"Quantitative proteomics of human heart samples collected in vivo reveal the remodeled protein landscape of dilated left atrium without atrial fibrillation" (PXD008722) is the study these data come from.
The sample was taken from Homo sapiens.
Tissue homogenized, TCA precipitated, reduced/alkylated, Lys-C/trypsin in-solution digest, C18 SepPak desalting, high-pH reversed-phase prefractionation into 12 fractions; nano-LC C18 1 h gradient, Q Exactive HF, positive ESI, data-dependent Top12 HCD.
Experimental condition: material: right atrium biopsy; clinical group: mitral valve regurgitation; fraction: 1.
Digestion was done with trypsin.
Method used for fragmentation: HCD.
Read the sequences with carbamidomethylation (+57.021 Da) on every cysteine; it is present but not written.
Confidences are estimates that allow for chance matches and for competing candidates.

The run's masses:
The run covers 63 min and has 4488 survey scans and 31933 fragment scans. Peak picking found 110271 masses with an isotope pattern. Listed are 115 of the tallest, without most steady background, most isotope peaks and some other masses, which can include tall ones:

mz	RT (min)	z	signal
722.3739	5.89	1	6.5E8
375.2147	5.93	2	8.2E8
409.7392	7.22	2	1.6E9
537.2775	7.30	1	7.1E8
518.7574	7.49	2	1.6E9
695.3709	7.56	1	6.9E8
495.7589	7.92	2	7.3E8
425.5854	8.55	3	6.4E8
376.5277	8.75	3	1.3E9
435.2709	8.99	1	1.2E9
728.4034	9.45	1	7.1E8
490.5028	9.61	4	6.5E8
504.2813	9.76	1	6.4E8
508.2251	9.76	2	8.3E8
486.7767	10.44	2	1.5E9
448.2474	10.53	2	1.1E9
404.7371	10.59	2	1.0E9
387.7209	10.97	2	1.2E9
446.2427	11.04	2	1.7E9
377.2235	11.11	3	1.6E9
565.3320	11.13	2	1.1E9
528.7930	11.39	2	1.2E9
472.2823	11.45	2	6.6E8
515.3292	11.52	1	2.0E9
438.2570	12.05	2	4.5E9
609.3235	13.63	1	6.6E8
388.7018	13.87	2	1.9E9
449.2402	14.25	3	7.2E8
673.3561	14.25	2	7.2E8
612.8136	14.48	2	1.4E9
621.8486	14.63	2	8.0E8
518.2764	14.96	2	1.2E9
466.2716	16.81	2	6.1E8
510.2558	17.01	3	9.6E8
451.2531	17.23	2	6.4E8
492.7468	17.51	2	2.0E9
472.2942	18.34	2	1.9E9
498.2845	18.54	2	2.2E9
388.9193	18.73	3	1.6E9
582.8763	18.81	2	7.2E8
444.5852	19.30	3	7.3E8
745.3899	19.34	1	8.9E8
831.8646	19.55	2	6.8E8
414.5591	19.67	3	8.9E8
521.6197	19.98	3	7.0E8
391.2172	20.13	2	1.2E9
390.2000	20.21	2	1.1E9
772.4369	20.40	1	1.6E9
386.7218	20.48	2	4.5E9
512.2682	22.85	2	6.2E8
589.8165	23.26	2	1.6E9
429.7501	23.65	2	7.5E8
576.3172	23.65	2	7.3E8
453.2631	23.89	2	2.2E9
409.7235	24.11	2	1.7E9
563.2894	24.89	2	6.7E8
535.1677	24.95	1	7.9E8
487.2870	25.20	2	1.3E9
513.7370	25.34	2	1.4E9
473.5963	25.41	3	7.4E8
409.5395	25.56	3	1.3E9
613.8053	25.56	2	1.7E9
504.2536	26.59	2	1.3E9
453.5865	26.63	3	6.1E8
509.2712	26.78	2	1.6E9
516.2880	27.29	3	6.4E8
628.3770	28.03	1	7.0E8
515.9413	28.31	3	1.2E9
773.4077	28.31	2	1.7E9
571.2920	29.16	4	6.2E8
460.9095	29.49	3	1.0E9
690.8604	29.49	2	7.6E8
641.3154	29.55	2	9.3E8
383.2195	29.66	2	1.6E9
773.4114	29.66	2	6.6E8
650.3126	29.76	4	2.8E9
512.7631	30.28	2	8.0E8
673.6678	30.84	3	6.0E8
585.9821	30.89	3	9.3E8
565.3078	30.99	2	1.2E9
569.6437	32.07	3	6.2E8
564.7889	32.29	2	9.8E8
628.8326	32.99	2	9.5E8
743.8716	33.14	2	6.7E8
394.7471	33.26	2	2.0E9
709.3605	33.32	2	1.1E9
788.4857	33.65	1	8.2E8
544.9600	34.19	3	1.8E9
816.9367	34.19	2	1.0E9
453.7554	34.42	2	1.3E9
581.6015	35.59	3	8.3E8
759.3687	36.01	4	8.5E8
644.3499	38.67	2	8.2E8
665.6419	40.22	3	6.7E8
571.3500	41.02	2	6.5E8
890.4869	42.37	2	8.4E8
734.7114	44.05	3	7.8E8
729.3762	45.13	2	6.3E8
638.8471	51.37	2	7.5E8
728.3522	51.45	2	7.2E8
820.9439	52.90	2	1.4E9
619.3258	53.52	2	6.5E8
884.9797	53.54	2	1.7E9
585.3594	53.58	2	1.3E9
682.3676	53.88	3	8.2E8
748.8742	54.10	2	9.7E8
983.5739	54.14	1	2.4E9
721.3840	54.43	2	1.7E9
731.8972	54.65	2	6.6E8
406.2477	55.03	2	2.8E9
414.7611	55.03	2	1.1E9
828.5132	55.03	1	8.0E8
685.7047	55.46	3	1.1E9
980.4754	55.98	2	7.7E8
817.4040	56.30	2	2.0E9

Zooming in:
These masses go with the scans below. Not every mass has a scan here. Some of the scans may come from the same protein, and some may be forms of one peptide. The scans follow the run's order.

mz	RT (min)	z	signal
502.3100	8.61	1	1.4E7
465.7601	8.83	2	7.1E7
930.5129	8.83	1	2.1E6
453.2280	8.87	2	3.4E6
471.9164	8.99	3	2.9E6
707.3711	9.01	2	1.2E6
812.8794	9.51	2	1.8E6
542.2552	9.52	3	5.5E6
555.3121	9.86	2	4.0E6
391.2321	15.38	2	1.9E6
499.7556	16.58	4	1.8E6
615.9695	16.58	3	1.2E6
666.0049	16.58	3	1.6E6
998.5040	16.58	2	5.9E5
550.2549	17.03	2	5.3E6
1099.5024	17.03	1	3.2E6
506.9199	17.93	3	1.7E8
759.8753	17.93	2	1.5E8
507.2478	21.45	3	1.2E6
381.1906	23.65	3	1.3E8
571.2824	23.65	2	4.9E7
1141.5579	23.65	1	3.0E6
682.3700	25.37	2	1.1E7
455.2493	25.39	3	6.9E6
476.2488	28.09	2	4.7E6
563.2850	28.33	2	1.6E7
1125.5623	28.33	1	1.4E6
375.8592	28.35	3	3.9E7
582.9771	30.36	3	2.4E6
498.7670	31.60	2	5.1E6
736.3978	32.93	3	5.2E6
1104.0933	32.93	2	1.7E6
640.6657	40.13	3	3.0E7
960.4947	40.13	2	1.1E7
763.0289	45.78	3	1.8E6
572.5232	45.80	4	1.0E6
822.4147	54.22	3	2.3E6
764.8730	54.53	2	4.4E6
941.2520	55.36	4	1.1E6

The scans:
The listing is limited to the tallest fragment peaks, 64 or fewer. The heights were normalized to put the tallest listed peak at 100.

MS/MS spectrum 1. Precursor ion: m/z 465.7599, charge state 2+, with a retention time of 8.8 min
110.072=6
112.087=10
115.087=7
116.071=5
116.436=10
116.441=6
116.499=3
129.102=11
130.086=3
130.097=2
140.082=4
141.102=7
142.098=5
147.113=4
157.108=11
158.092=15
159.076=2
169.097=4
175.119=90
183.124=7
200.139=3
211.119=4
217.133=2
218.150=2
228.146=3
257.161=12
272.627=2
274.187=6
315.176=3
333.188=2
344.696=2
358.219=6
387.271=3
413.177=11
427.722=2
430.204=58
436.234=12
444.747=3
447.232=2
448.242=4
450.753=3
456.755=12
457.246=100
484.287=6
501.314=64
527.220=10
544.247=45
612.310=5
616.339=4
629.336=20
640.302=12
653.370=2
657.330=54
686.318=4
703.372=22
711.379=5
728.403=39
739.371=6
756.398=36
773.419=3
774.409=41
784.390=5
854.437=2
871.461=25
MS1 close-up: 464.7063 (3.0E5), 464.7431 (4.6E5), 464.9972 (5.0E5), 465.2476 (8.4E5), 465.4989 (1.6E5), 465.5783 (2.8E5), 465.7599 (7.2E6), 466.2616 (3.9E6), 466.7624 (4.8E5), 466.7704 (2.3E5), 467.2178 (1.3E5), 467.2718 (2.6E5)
Peptide call: RASDNLVR
Probability: 99%
Source protein: Talin-2 (TLN2, Q9Y4G6)
Fragment assignments:
mz,ion
175.119,y1
274.187,y2
387.271,y3
501.314,y4
616.339,y5
703.372,y6
774.409,y7
228.146,b2
315.176,b3
430.204,b4
544.247,b5
272.627,b5²⁺
657.330,b6
756.398,b7
157.108,y1-H2O
158.092,y1-NH3
257.161,y2-NH3
484.287,y4-NH3
211.119,b2-NH3
413.177,b4-NH3
527.220,b5-NH3
640.302,b6-NH3
739.371,b7-NH3
629.336,a6
728.403,a7
456.755,precursor-H2O²⁺
457.246,precursor-NH3²⁺
159.076,internal AS
112.087,imm R-NH3

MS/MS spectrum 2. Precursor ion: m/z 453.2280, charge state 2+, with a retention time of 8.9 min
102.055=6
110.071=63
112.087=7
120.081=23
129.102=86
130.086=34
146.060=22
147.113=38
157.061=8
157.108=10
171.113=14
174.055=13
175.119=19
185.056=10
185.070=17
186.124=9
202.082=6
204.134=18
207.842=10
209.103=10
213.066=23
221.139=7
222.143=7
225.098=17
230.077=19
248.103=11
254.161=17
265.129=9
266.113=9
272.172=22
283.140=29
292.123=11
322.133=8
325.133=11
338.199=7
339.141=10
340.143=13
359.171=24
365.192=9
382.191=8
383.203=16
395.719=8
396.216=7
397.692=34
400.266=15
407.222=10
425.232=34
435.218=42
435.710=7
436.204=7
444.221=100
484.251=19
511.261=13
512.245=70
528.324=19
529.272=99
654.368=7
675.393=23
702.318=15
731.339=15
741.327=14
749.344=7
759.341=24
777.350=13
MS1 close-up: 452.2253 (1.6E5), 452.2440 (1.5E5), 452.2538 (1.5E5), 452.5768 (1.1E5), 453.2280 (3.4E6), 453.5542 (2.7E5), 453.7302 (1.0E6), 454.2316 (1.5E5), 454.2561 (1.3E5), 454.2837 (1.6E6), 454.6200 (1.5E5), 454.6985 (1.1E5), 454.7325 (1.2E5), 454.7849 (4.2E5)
Peptide call: RPEEW[+3.9949]GK
Probability: 90%
Source protein: Vacuolar protein-sorting-associated protein 25 (VPS25, Q9BRG1)
Fragment assignments:
mz,ion
147.113,y1
204.134,y2
749.344,y6
254.161,b2
383.203,b3
512.245,b4
702.318,b5
759.341,b6
129.102,y1-H2O
130.086,y1-NH3
186.124,y2-H2O
731.339,y6-H2O
365.192,b3-H2O
741.327,b6-H2O
484.251,a4
444.221,precursor-H2O²⁺
102.055,imm E
112.087,imm R-NH3

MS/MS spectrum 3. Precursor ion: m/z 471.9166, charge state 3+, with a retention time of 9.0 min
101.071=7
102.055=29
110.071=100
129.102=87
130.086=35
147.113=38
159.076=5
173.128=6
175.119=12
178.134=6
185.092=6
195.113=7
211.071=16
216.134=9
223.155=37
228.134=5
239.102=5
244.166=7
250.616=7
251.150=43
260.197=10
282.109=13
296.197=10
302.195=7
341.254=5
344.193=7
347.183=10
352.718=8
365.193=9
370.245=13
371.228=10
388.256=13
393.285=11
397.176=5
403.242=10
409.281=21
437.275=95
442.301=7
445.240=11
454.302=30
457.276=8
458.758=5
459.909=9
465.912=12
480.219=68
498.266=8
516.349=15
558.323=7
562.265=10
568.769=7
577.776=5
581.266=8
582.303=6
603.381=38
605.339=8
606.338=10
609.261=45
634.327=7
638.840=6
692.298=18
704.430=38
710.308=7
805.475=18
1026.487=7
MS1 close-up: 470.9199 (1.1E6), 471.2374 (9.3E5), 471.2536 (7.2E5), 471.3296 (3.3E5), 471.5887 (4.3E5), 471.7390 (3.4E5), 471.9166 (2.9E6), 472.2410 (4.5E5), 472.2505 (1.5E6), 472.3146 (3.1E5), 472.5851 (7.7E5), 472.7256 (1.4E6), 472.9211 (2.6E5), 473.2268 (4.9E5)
Peptide call: HLNDETTSKQIK
Probability: 99%
Source protein: CYFIP-related Rac1 interactor B (CYRIB, Q9NUQ9)
Fragment assignments:
mz,ion
147.113,y1
260.197,y2
388.256,y3
516.349,y4
603.381,y5
302.195,y5²⁺
704.430,y6
352.718,y6²⁺
805.475,y7
403.242,y7²⁺
582.303,y10²⁺
638.840,y11²⁺
251.150,b2
365.193,b3
480.219,b4
609.261,b5
710.308,b6
1026.487,b9
577.776,b10²⁺
129.102,y1-H2O
130.086,y1-NH3
370.245,y3-H2O
371.228,y3-NH3
458.758,y8-H2O²⁺
347.183,b3-H2O
692.298,b6-H2O
397.176,b7-H2O²⁺
568.769,b10-H2O²⁺
223.155,a2
581.266,a5
465.912,precursor-H2O³⁺
216.134,internal SK
228.134,internal LN
344.193,internal SKQ
445.240,internal TSKQ
457.276,internal SKQI
101.071,imm Q
102.055,imm E
110.071,imm H

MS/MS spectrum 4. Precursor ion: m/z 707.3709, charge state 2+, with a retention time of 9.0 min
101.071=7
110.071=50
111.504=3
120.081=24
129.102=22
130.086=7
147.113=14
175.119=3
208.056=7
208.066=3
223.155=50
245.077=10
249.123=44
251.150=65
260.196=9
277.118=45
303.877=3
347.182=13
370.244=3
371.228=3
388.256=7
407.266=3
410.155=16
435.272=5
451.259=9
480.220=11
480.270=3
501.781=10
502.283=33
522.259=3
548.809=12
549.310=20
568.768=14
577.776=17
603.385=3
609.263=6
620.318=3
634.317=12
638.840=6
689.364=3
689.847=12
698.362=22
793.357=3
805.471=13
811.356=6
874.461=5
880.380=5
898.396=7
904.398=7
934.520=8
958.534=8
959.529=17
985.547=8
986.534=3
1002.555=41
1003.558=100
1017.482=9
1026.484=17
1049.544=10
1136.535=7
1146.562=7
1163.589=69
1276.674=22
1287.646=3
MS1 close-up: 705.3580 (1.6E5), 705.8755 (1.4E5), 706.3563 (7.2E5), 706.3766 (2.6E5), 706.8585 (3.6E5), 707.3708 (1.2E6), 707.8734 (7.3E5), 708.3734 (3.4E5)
Same neutral mass as scan 3, at another charge and at about the same time. Shared peaks include that scan's b9, b10²⁺, y1, y2, y3, y5, y7 and y11²⁺.
Peptide call: HLNDETTSKQIK
Probability: 99%
Source protein: CYFIP-related Rac1 interactor B (CYRIB, Q9NUQ9)
Fragment assignments:
mz,ion
147.113,y1
260.196,y2
388.256,y3
603.385,y5
805.471,y7
934.520,y8
1049.544,y9
1163.589,y10
1276.674,y11
638.840,y11²⁺
251.150,b2
480.220,b4
609.263,b5
811.356,b7
898.396,b8
1026.484,b9
577.776,b10²⁺
634.317,b11²⁺
129.102,y1-H2O
130.086,y1-NH3
370.244,y3-H2O
371.228,y3-NH3
1146.562,y10-NH3
347.182,b3-H2O
880.380,b8-H2O
1136.535,b10-H2O
568.768,b10-H2O²⁺
223.155,a2
698.362,precursor-H2O²⁺
245.077,internal DE
101.071,imm Q
110.071,imm H

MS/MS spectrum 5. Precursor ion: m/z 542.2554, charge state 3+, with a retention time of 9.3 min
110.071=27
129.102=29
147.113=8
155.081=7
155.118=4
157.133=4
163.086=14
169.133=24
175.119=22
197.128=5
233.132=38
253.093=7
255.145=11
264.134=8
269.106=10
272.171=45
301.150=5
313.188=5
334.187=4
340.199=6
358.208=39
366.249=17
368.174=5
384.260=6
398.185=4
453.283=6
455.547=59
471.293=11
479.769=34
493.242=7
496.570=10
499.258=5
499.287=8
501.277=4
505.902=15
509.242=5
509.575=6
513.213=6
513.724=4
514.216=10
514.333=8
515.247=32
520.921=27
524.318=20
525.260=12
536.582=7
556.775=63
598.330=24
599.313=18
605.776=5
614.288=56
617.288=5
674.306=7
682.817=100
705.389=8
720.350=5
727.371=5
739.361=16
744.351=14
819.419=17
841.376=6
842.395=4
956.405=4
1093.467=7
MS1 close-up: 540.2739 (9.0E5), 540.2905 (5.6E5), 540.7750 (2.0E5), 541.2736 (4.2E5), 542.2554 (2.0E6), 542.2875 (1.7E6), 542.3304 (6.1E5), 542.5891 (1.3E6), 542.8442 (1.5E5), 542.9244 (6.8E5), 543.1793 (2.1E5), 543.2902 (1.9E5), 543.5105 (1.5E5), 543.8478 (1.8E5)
Peptide call: M[+15.9949]LHDNRN[+0.9840]EPTQPR
Probability: 70%
Lower-ranked matches: M[+15.9949]LHDN[+0.9840]RNEPTQPR (25%)
These differ only in where the modification sits.
Source protein: Isoform 2 of PDZ and LIM domain protein 3 (PDLIM3, Q53GG5-2) (or a close relative)
Fragment assignments (best match):
mz,ion
175.119,y1
272.171,y2
501.277,y4
598.330,y5
727.371,y6
842.395,y7
556.775,y9²⁺
614.288,y10²⁺
682.817,y11²⁺
455.547,y11³⁺
739.361,y12²⁺
493.242,y12³⁺
398.185,b3
513.213,b4
514.216,b8²⁺
255.145,y2-NH3
605.776,y10-NH3²⁺
674.306,y11-NH3²⁺
197.128,b2-CH4SO
334.187,b3-CH4SO
233.132,a2
520.921,precursor-CH4SO³⁺
536.582,precursor-NH3³⁺
253.093,internal HD
110.071,imm H

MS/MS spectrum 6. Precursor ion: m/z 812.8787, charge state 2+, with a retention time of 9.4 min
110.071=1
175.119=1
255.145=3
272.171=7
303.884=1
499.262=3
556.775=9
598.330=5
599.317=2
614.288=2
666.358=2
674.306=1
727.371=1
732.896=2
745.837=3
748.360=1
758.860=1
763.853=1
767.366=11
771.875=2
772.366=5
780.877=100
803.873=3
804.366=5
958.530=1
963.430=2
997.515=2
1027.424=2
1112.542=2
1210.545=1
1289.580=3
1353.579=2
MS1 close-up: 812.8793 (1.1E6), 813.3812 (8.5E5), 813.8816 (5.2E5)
Peptide call: M[+15.9949]LHDN[+0.9840]RNEPTQPR
Probability: 95%
Source protein: Isoform 2 of PDZ and LIM domain protein 3 (PDLIM3, Q53GG5-2) (or a close relative)
Fragment assignments:
mz,ion
175.119,y1
272.171,y2
598.330,y5
727.371,y6
997.515,y8
499.262,y8²⁺
1112.542,y9
556.775,y9²⁺
614.288,y10²⁺
1027.424,b8
1353.579,b11
255.145,y2-NH3
1210.545,y10-NH3
674.306,y11-NH3²⁺
963.430,b8-CH4SO
1289.580,b11-CH4SO
780.877,precursor-CH4SO²⁺
803.873,precursor-H2O²⁺
804.366,precursor-NH3²⁺
110.071,imm H

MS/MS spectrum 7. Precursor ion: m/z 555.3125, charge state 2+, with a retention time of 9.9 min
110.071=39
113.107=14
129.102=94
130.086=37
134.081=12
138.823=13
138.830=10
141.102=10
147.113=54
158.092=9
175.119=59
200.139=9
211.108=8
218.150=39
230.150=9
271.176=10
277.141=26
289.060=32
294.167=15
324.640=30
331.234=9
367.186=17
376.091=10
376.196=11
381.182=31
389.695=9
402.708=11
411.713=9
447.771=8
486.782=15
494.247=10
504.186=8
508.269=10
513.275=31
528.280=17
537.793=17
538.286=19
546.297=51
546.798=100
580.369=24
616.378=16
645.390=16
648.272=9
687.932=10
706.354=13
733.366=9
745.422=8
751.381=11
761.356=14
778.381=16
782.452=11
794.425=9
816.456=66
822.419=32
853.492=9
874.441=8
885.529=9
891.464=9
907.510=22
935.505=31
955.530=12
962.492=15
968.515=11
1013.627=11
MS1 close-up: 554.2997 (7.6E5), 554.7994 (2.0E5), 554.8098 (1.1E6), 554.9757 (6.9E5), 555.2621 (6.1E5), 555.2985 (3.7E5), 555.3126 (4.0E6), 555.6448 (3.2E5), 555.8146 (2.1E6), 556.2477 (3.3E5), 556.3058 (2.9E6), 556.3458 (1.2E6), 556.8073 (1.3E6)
Peptide call: HRAEVASALR
Probability: 99%
Source protein: Autophagy-related protein 9A (ATG9A, Q7Z3C6)
Fragment assignments:
mz,ion
175.119,y1
616.378,y6
745.422,y7
816.456,y8
486.782,y9²⁺
294.167,b2
494.247,b4
751.381,b7
376.196,b7²⁺
822.419,b8
411.713,b8²⁺
935.505,b9
158.092,y1-NH3
271.176,y2-NH3
955.530,y9-NH3
277.141,b2-NH3
402.708,b8-H2O²⁺
794.425,a8
907.510,a9
546.798,precursor-NH3²⁺
110.071,imm H

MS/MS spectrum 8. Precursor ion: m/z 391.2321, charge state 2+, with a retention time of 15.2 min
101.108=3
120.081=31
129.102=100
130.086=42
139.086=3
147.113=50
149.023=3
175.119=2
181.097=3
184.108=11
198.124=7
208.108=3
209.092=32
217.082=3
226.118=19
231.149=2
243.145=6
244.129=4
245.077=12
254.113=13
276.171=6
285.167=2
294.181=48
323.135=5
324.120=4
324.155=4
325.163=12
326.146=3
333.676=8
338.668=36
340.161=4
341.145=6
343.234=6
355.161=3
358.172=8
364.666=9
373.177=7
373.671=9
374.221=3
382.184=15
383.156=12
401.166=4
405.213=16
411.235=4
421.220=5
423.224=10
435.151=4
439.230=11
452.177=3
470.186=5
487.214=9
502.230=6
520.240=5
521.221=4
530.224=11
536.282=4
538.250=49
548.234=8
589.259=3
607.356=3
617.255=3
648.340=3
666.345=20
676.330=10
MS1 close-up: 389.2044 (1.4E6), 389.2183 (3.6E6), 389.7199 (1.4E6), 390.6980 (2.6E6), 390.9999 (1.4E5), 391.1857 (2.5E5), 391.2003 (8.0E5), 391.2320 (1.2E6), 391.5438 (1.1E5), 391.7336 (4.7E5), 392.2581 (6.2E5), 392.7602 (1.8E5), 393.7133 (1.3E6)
Peptide call: none found

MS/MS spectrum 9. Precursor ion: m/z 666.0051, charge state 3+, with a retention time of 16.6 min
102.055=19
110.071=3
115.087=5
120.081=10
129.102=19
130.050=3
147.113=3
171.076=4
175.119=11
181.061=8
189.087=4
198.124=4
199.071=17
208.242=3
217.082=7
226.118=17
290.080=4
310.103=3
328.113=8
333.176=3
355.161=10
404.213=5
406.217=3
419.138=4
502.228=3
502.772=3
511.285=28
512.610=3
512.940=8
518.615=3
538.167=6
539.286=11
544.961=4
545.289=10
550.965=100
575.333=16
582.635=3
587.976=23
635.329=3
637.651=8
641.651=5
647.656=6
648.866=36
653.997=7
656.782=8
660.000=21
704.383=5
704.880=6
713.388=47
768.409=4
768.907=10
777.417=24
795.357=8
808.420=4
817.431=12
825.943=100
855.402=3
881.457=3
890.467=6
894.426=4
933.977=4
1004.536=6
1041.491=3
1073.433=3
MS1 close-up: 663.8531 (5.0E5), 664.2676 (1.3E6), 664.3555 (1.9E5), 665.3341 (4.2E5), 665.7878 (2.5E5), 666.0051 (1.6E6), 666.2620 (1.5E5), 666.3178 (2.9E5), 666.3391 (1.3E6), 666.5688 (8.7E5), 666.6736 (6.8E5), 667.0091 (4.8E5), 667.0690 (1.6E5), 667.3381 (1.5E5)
Peptide call: ESEPQEFKPIGTAHNRR
Probability: 99%
Source protein: Isoform 2 of PDZ and LIM domain protein 3 (PDLIM3, Q53GG5-2) (or a close relative)
Fragment assignments:
mz,ion
175.119,y1
406.217,y7²⁺
511.285,y9²⁺
575.333,y10²⁺
648.866,y11²⁺
713.388,y12²⁺
777.417,y13²⁺
825.943,y14²⁺
550.965,y14³⁺
890.467,y15²⁺
933.977,y16²⁺
217.082,b2
1004.536,y9-NH3
502.772,y9-NH3²⁺
704.383,y12-H2O²⁺
704.880,y12-NH3²⁺
768.409,y13-H2O²⁺
768.907,y13-NH3²⁺
817.431,y14-NH3²⁺
881.457,y15-H2O²⁺
199.071,b2-H2O
328.113,b3-H2O
102.055,a1
189.087,a2
660.000,precursor-H2O³⁺
198.124,internal PQ-CO
226.118,internal PQ
355.161,internal EPQ
502.228,internal PQEF
110.071,imm H
120.081,imm F

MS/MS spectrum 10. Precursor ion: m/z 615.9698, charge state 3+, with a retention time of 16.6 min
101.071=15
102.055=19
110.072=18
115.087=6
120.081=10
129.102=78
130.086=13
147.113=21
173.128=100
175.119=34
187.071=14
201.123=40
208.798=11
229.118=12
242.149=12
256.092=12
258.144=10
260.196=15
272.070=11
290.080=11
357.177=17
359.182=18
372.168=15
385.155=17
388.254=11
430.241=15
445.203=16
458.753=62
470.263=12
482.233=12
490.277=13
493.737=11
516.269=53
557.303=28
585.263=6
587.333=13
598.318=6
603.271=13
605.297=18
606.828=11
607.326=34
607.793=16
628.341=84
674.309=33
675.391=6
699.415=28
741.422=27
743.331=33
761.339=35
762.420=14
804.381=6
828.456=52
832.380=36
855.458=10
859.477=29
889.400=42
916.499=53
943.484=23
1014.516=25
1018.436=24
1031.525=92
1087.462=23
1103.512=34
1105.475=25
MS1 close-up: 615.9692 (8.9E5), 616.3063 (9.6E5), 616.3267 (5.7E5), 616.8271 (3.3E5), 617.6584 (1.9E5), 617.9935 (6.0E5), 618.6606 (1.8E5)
Peptide call: RETESASAGESIASSHVK
Probability: 99%
Source protein: Very large A-kinase anchor protein (CRYBG3, Q68DQ2)
Fragment assignments:
mz,ion
147.113,y1
557.303,y5
628.341,y6
741.422,y7
828.456,y8
1014.516,y10
603.271,b5
674.309,b6
761.339,b7
832.380,b8
889.400,b9
445.203,b9²⁺
1018.436,b10
1105.475,b11
129.102,y1-H2O
130.086,y1-NH3
585.263,b5-H2O
743.331,b7-H2O
372.168,b7-H2O²⁺
1087.462,b11-H2O
804.381,a8
102.055,imm E
110.072,imm H

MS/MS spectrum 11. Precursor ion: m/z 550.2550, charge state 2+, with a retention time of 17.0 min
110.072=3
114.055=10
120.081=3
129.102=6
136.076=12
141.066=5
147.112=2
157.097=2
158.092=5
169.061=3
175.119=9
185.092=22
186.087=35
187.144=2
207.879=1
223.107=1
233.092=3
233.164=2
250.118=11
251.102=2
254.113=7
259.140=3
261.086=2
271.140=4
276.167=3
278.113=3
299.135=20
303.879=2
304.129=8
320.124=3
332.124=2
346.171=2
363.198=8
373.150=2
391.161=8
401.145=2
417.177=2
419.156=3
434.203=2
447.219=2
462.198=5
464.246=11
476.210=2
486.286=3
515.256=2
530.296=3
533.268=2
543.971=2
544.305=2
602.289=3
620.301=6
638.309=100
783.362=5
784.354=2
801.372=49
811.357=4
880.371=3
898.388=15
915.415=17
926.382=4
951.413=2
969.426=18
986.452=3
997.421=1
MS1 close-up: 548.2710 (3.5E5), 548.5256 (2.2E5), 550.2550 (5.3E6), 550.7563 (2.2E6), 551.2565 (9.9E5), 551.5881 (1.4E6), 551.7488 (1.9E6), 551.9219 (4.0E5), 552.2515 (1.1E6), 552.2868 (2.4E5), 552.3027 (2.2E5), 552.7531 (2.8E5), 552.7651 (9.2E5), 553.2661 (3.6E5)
Peptide call: [+42.0106]-AANYSSTSTR
Probability: 99%
Source protein: Transmembrane protein 43 (TMEM43, Q9BTV4)
Fragment assignments:
mz,ion
175.119,y1
276.167,y2
363.198,y3
464.246,y4
638.309,y6
801.372,y7
915.415,y8
986.452,y9
114.055,b1
185.092,b2
299.135,b3
462.198,b4
158.092,y1-NH3
259.140,y2-NH3
346.171,y3-NH3
447.219,y4-NH3
533.268,y5-H2O
620.301,y6-H2O
783.362,y7-H2O
784.354,y7-NH3
898.388,y8-NH3
969.426,y9-NH3
157.097,a2
271.140,a3
434.203,a4
186.087,internal AN
223.107,internal YS-CO
233.092,internal YS-H2O
250.118,internal NY-CO
251.102,internal YS
278.113,internal NY
136.076,imm Y

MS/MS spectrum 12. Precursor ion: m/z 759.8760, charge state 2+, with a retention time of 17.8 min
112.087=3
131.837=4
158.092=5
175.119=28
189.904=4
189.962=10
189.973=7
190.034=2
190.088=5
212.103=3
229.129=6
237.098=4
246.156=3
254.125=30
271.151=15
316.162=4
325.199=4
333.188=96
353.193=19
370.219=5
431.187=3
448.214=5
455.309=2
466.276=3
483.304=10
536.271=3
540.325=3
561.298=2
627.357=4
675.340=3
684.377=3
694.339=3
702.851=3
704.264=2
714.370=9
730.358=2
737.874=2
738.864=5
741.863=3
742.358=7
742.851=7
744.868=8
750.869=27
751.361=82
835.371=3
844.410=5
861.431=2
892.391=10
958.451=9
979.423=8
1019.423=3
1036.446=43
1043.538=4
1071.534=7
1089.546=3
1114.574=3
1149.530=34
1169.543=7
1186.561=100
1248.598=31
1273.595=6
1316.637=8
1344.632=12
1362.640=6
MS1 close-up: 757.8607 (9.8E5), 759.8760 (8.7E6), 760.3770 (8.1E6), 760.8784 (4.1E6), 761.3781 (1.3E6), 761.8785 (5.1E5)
Peptide call: NRVIGSGCNLDSAR
Probability: 99%
Source protein: L-lactate dehydrogenase A chain (LDHA, P00338) (or a close relative)
Fragment assignments:
mz,ion
175.119,y1
246.156,y2
333.188,y3
448.214,y4
561.298,y5
675.340,y6
835.371,y7
892.391,y8
979.423,y9
1036.446,y10
1149.530,y11
1248.598,y12
702.851,y13²⁺
271.151,b2
370.219,b3
483.304,b4
540.325,b5
627.357,b6
684.377,b7
844.410,b8
958.451,b9
1071.534,b10
536.271,b10²⁺
1186.561,b11
1273.595,b12
1344.632,b13
158.092,y1-NH3
229.129,y2-NH3
316.162,y3-NH3
431.187,y4-NH3
1019.423,y10-NH3
694.339,y13-NH3²⁺
254.125,b2-NH3
353.193,b3-NH3
466.276,b4-NH3
1169.543,b11-NH3
455.309,a4
1043.538,a10
1316.637,a13
750.869,precursor-H2O²⁺
751.361,precursor-NH3²⁺
112.087,imm R-NH3

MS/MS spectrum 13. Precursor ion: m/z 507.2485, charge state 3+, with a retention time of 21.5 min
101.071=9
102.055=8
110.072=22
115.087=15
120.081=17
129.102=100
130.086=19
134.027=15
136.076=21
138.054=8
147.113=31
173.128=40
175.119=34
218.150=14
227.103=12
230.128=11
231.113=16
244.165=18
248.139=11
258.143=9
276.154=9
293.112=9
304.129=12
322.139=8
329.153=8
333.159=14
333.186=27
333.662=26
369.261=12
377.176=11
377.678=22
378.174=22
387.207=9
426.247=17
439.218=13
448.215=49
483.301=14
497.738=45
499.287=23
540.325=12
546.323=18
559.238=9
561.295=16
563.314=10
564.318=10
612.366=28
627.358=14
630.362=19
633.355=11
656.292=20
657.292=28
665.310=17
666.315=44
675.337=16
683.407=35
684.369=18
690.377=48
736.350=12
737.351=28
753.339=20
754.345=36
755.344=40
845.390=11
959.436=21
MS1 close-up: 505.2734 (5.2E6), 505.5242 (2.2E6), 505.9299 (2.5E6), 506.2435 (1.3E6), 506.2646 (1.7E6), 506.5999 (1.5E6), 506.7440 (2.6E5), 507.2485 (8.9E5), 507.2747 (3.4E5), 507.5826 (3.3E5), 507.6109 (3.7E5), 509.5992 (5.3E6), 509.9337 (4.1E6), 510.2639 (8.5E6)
Against scan 12, the neutral mass is about 0.99 Da heavier. Recurring here: scan 12's b4, b5, b6, y1, y3, y4 and y5. Shifted by that mass: scan 12's b9 to 959.436.
Peptide call: NRVIGSGCN[+0.9840]LDSAR
Probability: 55%
Source protein: L-lactate dehydrogenase A chain (LDHA, P00338) (or a close relative), if the peptide is right
Fragment assignments:
mz,ion
175.119,y1
333.186,y3
448.215,y4
561.295,y5
483.301,b4
540.325,b5
627.358,b6
959.436,b9

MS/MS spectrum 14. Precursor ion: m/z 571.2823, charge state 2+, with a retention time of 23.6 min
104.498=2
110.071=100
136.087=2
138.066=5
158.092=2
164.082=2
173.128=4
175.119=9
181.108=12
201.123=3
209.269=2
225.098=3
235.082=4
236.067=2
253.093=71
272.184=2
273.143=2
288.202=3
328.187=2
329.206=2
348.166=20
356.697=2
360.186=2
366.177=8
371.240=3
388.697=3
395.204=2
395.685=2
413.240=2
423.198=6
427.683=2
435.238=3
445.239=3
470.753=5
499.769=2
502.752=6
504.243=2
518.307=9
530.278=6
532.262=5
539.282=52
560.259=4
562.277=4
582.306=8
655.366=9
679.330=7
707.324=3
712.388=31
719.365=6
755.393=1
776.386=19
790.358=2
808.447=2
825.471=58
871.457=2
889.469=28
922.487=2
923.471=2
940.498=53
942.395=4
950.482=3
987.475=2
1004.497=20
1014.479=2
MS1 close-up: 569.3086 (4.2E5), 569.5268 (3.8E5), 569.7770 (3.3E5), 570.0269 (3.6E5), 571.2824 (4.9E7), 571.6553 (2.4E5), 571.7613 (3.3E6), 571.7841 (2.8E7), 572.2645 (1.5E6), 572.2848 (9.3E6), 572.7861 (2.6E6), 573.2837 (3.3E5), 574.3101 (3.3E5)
Peptide call: HDLGHFM[+15.9949]LR
Probability: 99%
Source protein: Flavin reductase (NADPH) (BLVRB, P30043)
Fragment assignments:
mz,ion
175.119,y1
288.202,y2
435.238,y3
582.306,y4
719.365,y5
360.186,y5²⁺
776.386,y6
388.697,y6²⁺
889.469,y7
445.239,y7²⁺
1004.497,y8
502.752,y8²⁺
253.093,b2
366.177,b3
423.198,b4
560.259,b5
707.324,b6
427.683,b7²⁺
158.092,y1-NH3
371.240,y3-CH4SO
518.307,y4-CH4SO
655.366,y5-CH4SO
328.187,y5-CH4SO²⁺
712.388,y6-CH4SO
356.697,y6-CH4SO²⁺
825.471,y7-CH4SO
413.240,y7-CH4SO²⁺
940.498,y8-CH4SO
987.475,y8-NH3
470.753,y8-CH4SO²⁺
235.082,b2-H2O
348.166,b3-H2O
790.358,b7-CH4SO
225.098,a2
395.204,a4
532.262,a5
679.330,a6
539.282,precursor-CH4SO²⁺
562.277,precursor-H2O²⁺
110.071,imm H

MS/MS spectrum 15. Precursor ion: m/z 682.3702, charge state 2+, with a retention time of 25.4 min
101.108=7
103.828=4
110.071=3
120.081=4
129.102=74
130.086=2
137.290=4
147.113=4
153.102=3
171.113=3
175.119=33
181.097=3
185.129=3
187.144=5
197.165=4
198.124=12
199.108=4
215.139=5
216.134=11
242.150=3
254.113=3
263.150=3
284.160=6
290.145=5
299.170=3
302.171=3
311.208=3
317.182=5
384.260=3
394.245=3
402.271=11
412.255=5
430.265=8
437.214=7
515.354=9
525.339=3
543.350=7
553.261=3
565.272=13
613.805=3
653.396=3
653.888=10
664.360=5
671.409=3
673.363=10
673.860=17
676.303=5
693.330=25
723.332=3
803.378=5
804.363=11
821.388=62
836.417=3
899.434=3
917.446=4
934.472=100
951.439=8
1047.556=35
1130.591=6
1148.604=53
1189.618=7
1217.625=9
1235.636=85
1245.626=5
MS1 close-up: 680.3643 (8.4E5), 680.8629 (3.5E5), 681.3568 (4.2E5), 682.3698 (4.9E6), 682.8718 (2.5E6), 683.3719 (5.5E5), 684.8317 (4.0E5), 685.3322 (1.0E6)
Peptide call: KSTILQQQFN[+0.9840]R
Probability: 99%
Source protein: Talin-2 (TLN2, Q9Y4G6)
Fragment assignments:
mz,ion
175.119,y1
290.145,y2
437.214,y3
565.272,y4
693.330,y5
821.388,y6
934.472,y7
1047.556,y8
1148.604,y9
1235.636,y10
216.134,b2
317.182,b3
430.265,b4
543.350,b5
671.409,b6
1189.618,b10
676.303,y5-NH3
804.363,y6-NH3
917.446,y7-NH3
1130.591,y9-H2O
1217.625,y10-H2O
198.124,b2-H2O
199.108,b2-NH3
299.170,b3-H2O
412.255,b4-H2O
525.339,b5-H2O
653.396,b6-H2O
101.108,a1
402.271,a4
515.354,a5
673.363,precursor-H2O²⁺
673.860,precursor-NH3²⁺
187.144,internal TI-CO
215.139,internal TI
242.150,internal LQ
284.160,internal STI-H2O
302.171,internal STI
120.081,imm F

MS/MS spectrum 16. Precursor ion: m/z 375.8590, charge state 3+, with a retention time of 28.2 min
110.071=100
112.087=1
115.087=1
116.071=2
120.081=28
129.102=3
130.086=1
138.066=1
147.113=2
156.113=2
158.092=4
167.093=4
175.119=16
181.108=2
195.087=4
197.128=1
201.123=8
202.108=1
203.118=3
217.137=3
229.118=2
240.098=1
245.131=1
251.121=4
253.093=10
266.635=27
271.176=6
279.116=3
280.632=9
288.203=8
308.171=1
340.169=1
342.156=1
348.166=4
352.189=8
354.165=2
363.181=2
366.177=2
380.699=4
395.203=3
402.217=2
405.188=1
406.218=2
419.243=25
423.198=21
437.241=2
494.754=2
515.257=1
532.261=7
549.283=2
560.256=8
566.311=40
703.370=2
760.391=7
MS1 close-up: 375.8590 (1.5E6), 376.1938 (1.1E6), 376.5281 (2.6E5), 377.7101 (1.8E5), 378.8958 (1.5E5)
Relative to scan 14, this peptide measures about 15.99 Da lighter. Recurring here: that scan's b2, b3, b4, b5, y1 and y2. Shifted by that mass, divided by the ion's charge: scan 14's y3 to 419.243, y4 to 566.311, y5 to 703.370, y5²⁺ to 352.189, y6 to 760.391.
Peptide call: HDLGHFMLR
Probability: 99%
Source protein: Flavin reductase (NADPH) (BLVRB, P30043)
Fragment assignments:
mz,ion
175.119,y1
288.203,y2
419.243,y3
566.311,y4
703.370,y5
352.189,y5²⁺
760.391,y6
380.699,y6²⁺
437.241,y7²⁺
494.754,y8²⁺
253.093,b2
366.177,b3
423.198,b4
560.256,b5
280.632,b5²⁺
354.165,b6²⁺
158.092,y1-NH3
271.176,y2-NH3
402.217,y3-NH3
549.283,y4-NH3
348.166,b3-H2O
405.188,b4-H2O
395.203,a4
532.261,a5
167.093,internal GH-CO
195.087,internal GH
201.123,internal DL-CO
217.137,internal ML-CO
229.118,internal DL
245.131,internal ML
251.121,internal FM-CO
279.116,internal FM
308.171,internal LGH
342.156,internal GHF
110.071,imm H
112.087,imm R-NH3
120.081,imm F

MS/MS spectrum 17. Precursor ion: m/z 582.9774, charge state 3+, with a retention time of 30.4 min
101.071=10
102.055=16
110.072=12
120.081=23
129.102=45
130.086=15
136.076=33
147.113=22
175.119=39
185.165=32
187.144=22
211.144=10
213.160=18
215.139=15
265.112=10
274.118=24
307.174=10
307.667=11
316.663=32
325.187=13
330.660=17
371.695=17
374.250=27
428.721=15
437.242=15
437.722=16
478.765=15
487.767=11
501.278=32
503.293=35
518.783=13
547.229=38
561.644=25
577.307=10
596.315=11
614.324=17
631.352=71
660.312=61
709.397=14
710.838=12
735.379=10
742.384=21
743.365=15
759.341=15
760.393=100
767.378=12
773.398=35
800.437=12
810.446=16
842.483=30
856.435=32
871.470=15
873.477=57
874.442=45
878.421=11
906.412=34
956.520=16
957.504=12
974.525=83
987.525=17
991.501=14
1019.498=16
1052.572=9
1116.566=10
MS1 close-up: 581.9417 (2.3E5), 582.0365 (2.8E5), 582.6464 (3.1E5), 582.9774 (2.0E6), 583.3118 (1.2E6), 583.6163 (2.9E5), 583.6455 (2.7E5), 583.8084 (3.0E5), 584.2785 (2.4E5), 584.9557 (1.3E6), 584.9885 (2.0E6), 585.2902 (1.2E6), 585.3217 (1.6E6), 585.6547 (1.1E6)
Peptide call: ERNM[+15.9949]LLTLEQEAKR
Probability: 99%
Source protein: Large ribosomal subunit protein uL29m (MRPL47, Q9HD33)
Fragment assignments:
mz,ion
175.119,y1
374.250,y3
503.293,y4
631.352,y5
760.393,y6
873.477,y7
437.242,y7²⁺
974.525,y8
487.767,y8²⁺
547.229,b4
274.118,b4²⁺
660.312,b5
330.660,b5²⁺
773.398,b6
874.442,b7
437.722,b7²⁺
987.525,b8
1116.566,b9
614.324,y5-NH3
307.174,y5-H2O²⁺
307.667,y5-NH3²⁺
742.384,y6-H2O
743.365,y6-NH3
371.695,y6-H2O²⁺
956.520,y8-H2O
957.504,y8-NH3
478.765,y8-H2O²⁺
800.437,y13-H2O²⁺
265.112,b4-H2O²⁺
596.315,b5-CH4SO
709.397,b6-CH4SO
810.446,b7-CH4SO
856.435,b7-H2O
428.721,b7-H2O²⁺
1052.572,b9-CH4SO
102.055,a1
561.644,precursor-CH4SO³⁺
577.307,precursor-NH3³⁺
187.144,internal LT-CO
215.139,internal LT
101.071,imm Q

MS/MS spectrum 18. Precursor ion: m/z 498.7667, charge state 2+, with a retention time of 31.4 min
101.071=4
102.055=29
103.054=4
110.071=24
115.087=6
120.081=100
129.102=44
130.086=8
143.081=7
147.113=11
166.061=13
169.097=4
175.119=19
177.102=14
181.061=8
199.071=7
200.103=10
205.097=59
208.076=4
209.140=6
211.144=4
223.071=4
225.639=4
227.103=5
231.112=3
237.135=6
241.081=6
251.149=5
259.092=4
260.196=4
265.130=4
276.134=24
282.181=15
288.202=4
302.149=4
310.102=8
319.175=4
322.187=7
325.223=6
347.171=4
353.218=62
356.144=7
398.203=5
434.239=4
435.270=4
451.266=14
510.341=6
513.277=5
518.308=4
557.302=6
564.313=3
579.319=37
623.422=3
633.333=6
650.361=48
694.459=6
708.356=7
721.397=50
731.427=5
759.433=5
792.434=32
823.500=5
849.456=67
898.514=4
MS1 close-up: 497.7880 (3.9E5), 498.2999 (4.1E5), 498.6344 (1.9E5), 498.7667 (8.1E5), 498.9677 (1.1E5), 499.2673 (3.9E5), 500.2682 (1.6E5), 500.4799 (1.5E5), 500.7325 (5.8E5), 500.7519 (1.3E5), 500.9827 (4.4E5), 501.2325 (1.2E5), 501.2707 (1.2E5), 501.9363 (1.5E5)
Peptide call: FGDKLNFR
Probability: 30%
Source protein: Phorbol-12-myristate-13-acetate-induced protein 1 (PMAIP1, Q13794), if the peptide is right
Fragment assignments:
mz,ion
175.119,y1
322.187,y2
792.434,y6
849.456,y7
205.097,b2
177.102,a2
120.081,imm F
Likely also present: LKGSGNLEAIHIIK [z=3] - y1 147.113, y2 260.196, y4 510.341, b6 557.302, y5 623.422, y6 694.459, y7 823.500

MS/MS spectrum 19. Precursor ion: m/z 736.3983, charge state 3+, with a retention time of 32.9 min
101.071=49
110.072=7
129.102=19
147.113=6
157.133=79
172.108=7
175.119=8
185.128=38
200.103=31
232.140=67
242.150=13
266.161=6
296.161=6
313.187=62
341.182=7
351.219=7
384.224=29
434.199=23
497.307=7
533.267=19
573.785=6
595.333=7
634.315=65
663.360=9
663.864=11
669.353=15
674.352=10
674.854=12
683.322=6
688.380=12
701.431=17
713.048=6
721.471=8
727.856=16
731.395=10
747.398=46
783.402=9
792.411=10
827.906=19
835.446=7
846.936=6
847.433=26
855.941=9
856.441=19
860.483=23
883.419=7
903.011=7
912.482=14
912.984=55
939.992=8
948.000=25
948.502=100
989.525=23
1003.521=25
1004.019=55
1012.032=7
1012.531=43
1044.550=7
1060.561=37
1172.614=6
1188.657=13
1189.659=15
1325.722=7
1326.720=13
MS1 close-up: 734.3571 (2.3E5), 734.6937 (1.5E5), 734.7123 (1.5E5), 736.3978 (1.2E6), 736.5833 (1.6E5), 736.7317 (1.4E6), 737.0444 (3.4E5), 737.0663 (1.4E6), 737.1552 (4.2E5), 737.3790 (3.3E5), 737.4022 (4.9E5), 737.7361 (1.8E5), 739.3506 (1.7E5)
Peptide call: ALQALQQEHKAEIITVSDGR
Probability: 99%
Source protein: Vacuolar protein-sorting-associated protein 25 (VPS25, Q9BRG1)
Fragment assignments:
mz,ion
175.119,y1
232.140,y2
434.199,y4
533.267,y5
634.315,y6
747.398,y7
860.483,y8
989.525,y9
1060.561,y10
1188.657,y11
1325.722,y12
663.360,y12²⁺
855.941,y15²⁺
912.482,y16²⁺
948.000,y17²⁺
1012.032,y18²⁺
185.128,b2
313.187,b3
384.224,b4
497.307,b5
674.352,b12²⁺
783.402,y14-NH3²⁺
846.936,y15-H2O²⁺
847.433,y15-NH3²⁺
1003.521,y18-NH3²⁺
296.161,b3-NH3
157.133,a2
172.108,internal QA-CO
200.103,internal QA
242.150,internal LQ
266.161,internal HK
101.071,imm Q
110.072,imm H
663.864,y12²⁺ isotope
674.854,b12²⁺ isotope
1004.019,y18-NH3²⁺ isotope
1189.659,y11 isotope

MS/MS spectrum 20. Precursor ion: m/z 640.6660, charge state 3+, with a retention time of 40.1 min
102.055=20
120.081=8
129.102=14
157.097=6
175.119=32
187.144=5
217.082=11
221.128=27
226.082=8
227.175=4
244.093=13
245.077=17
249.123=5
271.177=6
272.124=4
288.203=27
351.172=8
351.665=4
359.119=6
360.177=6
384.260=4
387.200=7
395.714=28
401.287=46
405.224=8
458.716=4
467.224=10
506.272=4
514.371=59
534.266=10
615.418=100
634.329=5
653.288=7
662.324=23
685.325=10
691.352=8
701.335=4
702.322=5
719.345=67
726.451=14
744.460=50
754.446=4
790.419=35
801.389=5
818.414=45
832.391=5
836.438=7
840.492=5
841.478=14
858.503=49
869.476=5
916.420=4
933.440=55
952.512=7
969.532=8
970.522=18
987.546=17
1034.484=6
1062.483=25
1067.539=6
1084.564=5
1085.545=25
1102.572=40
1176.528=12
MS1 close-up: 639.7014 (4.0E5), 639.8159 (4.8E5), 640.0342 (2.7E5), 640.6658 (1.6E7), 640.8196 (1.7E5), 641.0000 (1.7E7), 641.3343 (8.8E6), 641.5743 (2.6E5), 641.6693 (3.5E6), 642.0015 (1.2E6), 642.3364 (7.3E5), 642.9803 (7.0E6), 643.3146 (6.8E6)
Peptide call: TFREQGVDENETLLLR
Probability: 99%
Source protein: Talin-2 (TLN2, Q9Y4G6)
Fragment assignments:
mz,ion
175.119,y1
288.203,y2
401.287,y3
514.371,y4
615.418,y5
744.460,y6
858.503,y7
987.546,y8
1102.572,y9
836.438,y14²⁺
249.123,b2
405.224,b3
534.266,b4
662.324,b5
719.345,b6
360.177,b6²⁺
818.414,b7
933.440,b8
467.224,b8²⁺
1062.483,b9
1176.528,b10
653.288,b11²⁺
271.177,y2-NH3
384.260,y3-NH3
726.451,y6-H2O
840.492,y7-H2O
841.478,y7-NH3
969.532,y8-H2O
970.522,y8-NH3
1084.564,y9-H2O
1085.545,y9-NH3
701.335,b6-H2O
702.322,b6-NH3
351.172,b6-H2O²⁺
351.665,b6-NH3²⁺
801.389,b7-NH3
916.420,b8-NH3
458.716,b8-NH3²⁺
221.128,a2
506.272,a4
634.329,a5
691.352,a6
790.419,a7
1034.484,a9
129.102,internal GV-CO
157.097,internal GV
217.082,internal DE-CO
226.082,internal EN-H2O
227.175,internal LL
244.093,internal EN
245.077,internal DE
272.124,internal GVD
359.119,internal DEN
102.055,imm E
120.081,imm F

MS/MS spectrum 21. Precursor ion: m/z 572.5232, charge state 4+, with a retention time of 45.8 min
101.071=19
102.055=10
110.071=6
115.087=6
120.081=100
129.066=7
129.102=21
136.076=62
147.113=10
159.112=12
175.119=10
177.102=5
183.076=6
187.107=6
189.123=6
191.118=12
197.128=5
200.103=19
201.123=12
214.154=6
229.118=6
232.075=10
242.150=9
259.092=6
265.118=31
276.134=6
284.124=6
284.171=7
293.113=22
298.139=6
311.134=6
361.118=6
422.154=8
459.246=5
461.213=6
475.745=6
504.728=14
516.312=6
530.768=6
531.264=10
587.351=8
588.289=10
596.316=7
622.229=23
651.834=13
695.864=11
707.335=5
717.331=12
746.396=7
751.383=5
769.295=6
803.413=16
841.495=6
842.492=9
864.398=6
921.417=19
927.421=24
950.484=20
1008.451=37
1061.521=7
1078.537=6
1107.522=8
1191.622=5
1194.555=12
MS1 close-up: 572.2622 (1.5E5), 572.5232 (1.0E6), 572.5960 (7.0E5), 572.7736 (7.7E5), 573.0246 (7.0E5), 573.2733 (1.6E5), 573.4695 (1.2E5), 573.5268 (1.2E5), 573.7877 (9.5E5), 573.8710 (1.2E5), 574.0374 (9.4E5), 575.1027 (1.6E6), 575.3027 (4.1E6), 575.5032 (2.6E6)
Peptide call: ACEFGGFQAQIQFGPHVEHK
Probability: 99%
Source protein: Talin-2 (TLN2, Q9Y4G6)
Fragment assignments:
mz,ion
147.113,y1
284.171,y2
746.396,y6
803.413,y7
950.484,y8
475.745,y8²⁺
1078.537,y9
1191.622,y10
596.316,y10²⁺
695.864,y12²⁺
232.075,b2
361.118,b3
622.229,b6
769.295,b7
129.102,y1-H2O
1061.521,y9-NH3
530.768,y9-H2O²⁺
531.264,y9-NH3²⁺
651.834,y11-NH3²⁺
751.383,y13-NH3²⁺
101.071,imm Q
102.055,imm E
110.071,imm H
120.081,imm F

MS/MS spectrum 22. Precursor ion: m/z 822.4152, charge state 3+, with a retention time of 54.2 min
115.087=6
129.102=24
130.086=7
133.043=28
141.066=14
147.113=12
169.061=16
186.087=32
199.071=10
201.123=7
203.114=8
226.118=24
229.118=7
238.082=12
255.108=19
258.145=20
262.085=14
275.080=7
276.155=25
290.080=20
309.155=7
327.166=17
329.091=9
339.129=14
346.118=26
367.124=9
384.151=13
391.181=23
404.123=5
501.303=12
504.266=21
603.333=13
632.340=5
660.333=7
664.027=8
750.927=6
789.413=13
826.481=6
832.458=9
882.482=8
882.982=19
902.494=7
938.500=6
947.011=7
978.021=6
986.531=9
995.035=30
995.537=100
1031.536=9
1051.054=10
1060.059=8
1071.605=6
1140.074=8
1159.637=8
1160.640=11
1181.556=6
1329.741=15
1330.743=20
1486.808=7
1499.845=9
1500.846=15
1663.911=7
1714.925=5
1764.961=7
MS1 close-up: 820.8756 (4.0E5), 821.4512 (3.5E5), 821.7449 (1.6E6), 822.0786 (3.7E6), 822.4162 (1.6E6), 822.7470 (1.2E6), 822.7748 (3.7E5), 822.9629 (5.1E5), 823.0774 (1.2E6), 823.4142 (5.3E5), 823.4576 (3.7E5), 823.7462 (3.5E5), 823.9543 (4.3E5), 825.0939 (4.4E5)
Peptide call: ANCEPQTYGIGLKELWVIDEK selected as M+2
Probability: 95%
Source protein: Electron transfer flavoprotein-ubiquinone oxidoreductase, mitochondrial (ETFDH, Q16134)
Fragment assignments:
mz,ion
147.113,y1
276.155,y2
391.181,y3
504.266,y4
603.333,y5
789.413,y6
902.494,y7
1031.536,y8
1159.637,y9
1329.741,y11
1499.845,y13
882.482,y15²⁺
995.035,y17²⁺
186.087,b2
346.118,b3
129.102,y1-H2O
130.086,y1-NH3
258.145,y2-H2O
986.531,y17-NH3²⁺
1051.054,y18-NH3²⁺
169.061,b2-NH3
329.091,b3-NH3
309.155,internal PQT-H2O
327.166,internal PQT
404.123,internal NCE
660.333,internal PQTYGI
133.043,imm C(cam)
882.982,y15²⁺ isotope
995.537,y17²⁺ isotope
1160.640,y9 isotope
1330.743,y11 isotope
1500.846,y13 isotope

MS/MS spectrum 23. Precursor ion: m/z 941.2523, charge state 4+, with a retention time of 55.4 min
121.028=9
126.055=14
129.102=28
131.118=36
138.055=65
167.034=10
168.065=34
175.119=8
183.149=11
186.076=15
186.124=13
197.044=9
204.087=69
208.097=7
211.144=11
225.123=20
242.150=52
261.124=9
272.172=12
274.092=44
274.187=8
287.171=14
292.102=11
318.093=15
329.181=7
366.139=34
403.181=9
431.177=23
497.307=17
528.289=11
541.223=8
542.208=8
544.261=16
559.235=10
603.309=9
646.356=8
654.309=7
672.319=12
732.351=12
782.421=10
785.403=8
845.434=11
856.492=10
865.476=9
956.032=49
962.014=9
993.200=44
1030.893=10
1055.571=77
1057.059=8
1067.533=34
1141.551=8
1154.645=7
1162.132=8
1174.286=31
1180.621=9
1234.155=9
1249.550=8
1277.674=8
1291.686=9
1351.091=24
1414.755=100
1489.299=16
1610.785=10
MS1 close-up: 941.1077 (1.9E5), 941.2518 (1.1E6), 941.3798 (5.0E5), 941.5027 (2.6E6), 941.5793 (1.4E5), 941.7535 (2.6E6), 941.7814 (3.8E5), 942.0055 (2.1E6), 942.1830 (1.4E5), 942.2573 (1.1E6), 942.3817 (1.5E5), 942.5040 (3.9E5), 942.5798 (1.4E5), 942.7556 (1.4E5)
Peptide call: LQSDDILPLGKDSGPLSDPITGKPYVPLLEAEEVR
Probability: 99%
Source protein: ATP-dependent RNA helicase DHX30 (DHX30, Q7L2E3)
Fragment assignments:
mz,ion
175.119,y1
274.187,y2
603.309,y5
732.351,y6
845.434,y7
1055.571,y9
528.289,y9²⁺
1154.645,y10
1414.755,y12
956.032,y17²⁺
1057.059,y19²⁺
1162.132,y21²⁺
1234.155,y23²⁺
1489.299,y28²⁺
993.200,y28³⁺
1030.893,y29³⁺
1174.286,y33³⁺
242.150,b2
329.181,b3
559.235,b5
672.319,b6
785.403,b7
225.123,b2-NH3
541.223,b5-H2O
542.208,b5-NH3
654.309,b6-H2O
1277.674,b12-H2O
183.149,internal LP-CO
186.124,internal GK
211.144,internal LP
261.124,internal PY
287.171,internal TGK
318.093,internal SDD
431.177,internal SDDI
497.307,internal PITGK

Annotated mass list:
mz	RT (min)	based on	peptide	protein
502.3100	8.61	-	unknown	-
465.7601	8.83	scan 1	RASDNLVR	TLN2
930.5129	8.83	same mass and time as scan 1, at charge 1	RASDNLVR	TLN2
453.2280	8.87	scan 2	RPEEW[+3.9949]GK	VPS25
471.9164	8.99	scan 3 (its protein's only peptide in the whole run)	HLNDETTSKQIK	CYRIB (rests on one peptide)
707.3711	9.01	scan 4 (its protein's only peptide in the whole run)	HLNDETTSKQIK	CYRIB (rests on one peptide)
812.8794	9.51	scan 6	M[+15.9949]LHDN[+0.9840]RNEPTQPR	PDLIM3 (or a close relative)
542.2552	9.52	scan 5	M[+15.9949]LHDNRN[+0.9840]EPTQPR (site uncertain)	PDLIM3 (or a close relative)
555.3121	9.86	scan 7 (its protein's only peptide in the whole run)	HRAEVASALR	ATG9A (rests on one peptide)
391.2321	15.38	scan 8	unknown	-
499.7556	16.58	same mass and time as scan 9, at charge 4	ESEPQEFKPIGTAHNRR	PDLIM3 (or a close relative)
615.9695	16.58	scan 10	RETESASAGESIASSHVK	CRYBG3
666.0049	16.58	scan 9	ESEPQEFKPIGTAHNRR	PDLIM3 (or a close relative)
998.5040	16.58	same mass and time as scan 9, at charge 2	ESEPQEFKPIGTAHNRR	PDLIM3 (or a close relative)
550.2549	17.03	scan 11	[+42.0106]-AANYSSTSTR	TMEM43
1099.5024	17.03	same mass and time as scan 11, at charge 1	[+42.0106]-AANYSSTSTR	TMEM43
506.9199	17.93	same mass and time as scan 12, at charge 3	NRVIGSGCNLDSAR	LDHA (or a close relative)
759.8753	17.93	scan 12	NRVIGSGCNLDSAR	LDHA (or a close relative)
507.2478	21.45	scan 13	NRVIGSGCN[+0.9840]LDSAR (uncertain)	LDHA (or a close relative), if the peptide is right
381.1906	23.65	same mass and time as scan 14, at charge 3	HDLGHFM[+15.9949]LR	BLVRB
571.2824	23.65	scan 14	HDLGHFM[+15.9949]LR	BLVRB
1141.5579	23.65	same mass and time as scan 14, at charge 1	HDLGHFM[+15.9949]LR	BLVRB
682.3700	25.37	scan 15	KSTILQQQFN[+0.9840]R	TLN2
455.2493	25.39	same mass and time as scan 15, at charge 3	KSTILQQQFN[+0.9840]R	TLN2
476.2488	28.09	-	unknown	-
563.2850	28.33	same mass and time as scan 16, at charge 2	HDLGHFMLR	BLVRB
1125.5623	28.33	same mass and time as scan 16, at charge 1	HDLGHFMLR	BLVRB
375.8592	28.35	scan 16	HDLGHFMLR	BLVRB
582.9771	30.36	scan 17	ERNM[+15.9949]LLTLEQEAKR	MRPL47
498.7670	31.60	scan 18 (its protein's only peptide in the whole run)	FGDKLNFR (only a guess)	PMAIP1, if the peptide is right (rests on one peptide)
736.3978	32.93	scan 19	ALQALQQEHKAEIITVSDGR	VPS25
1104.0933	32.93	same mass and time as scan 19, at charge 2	ALQALQQEHKAEIITVSDGR	VPS25
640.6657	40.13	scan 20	TFREQGVDENETLLLR	TLN2
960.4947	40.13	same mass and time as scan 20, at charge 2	TFREQGVDENETLLLR	TLN2
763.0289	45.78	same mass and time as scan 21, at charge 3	ACEFGGFQAQIQFGPHVEHK	TLN2
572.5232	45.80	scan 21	ACEFGGFQAQIQFGPHVEHK	TLN2
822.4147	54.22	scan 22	ANCEPQTYGIGLKELWVIDEK selected as M+2	ETFDH
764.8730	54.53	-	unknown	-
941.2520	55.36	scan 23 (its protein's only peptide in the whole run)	LQSDDILPLGKDSGPLSDPITGKPYVPLLEAEEVR	DHX30 (rests on one peptide)

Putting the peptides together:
- Scans 1, 15, 20 and 21: 4 peptides of Talin-2 (TLN2, Q9Y4G6). These scans cover residues 181-196, 237-256, 431-441 and 2466-2473 of its 2542 residues.
- Scans 2 and 19: 2 peptides of Vacuolar protein-sorting-associated protein 25 (VPS25, Q9BRG1). These scans cover residues 103-109 and 152-171 of its 176 residues.
- Scans 5, 6 and 9: 2 peptides of Isoform 2 of PDZ and LIM domain protein 3 (PDLIM3, Q53GG5-2). These scans cover residues 106-122 and 188-200 of its 316 residues. Each could also come from a close relative.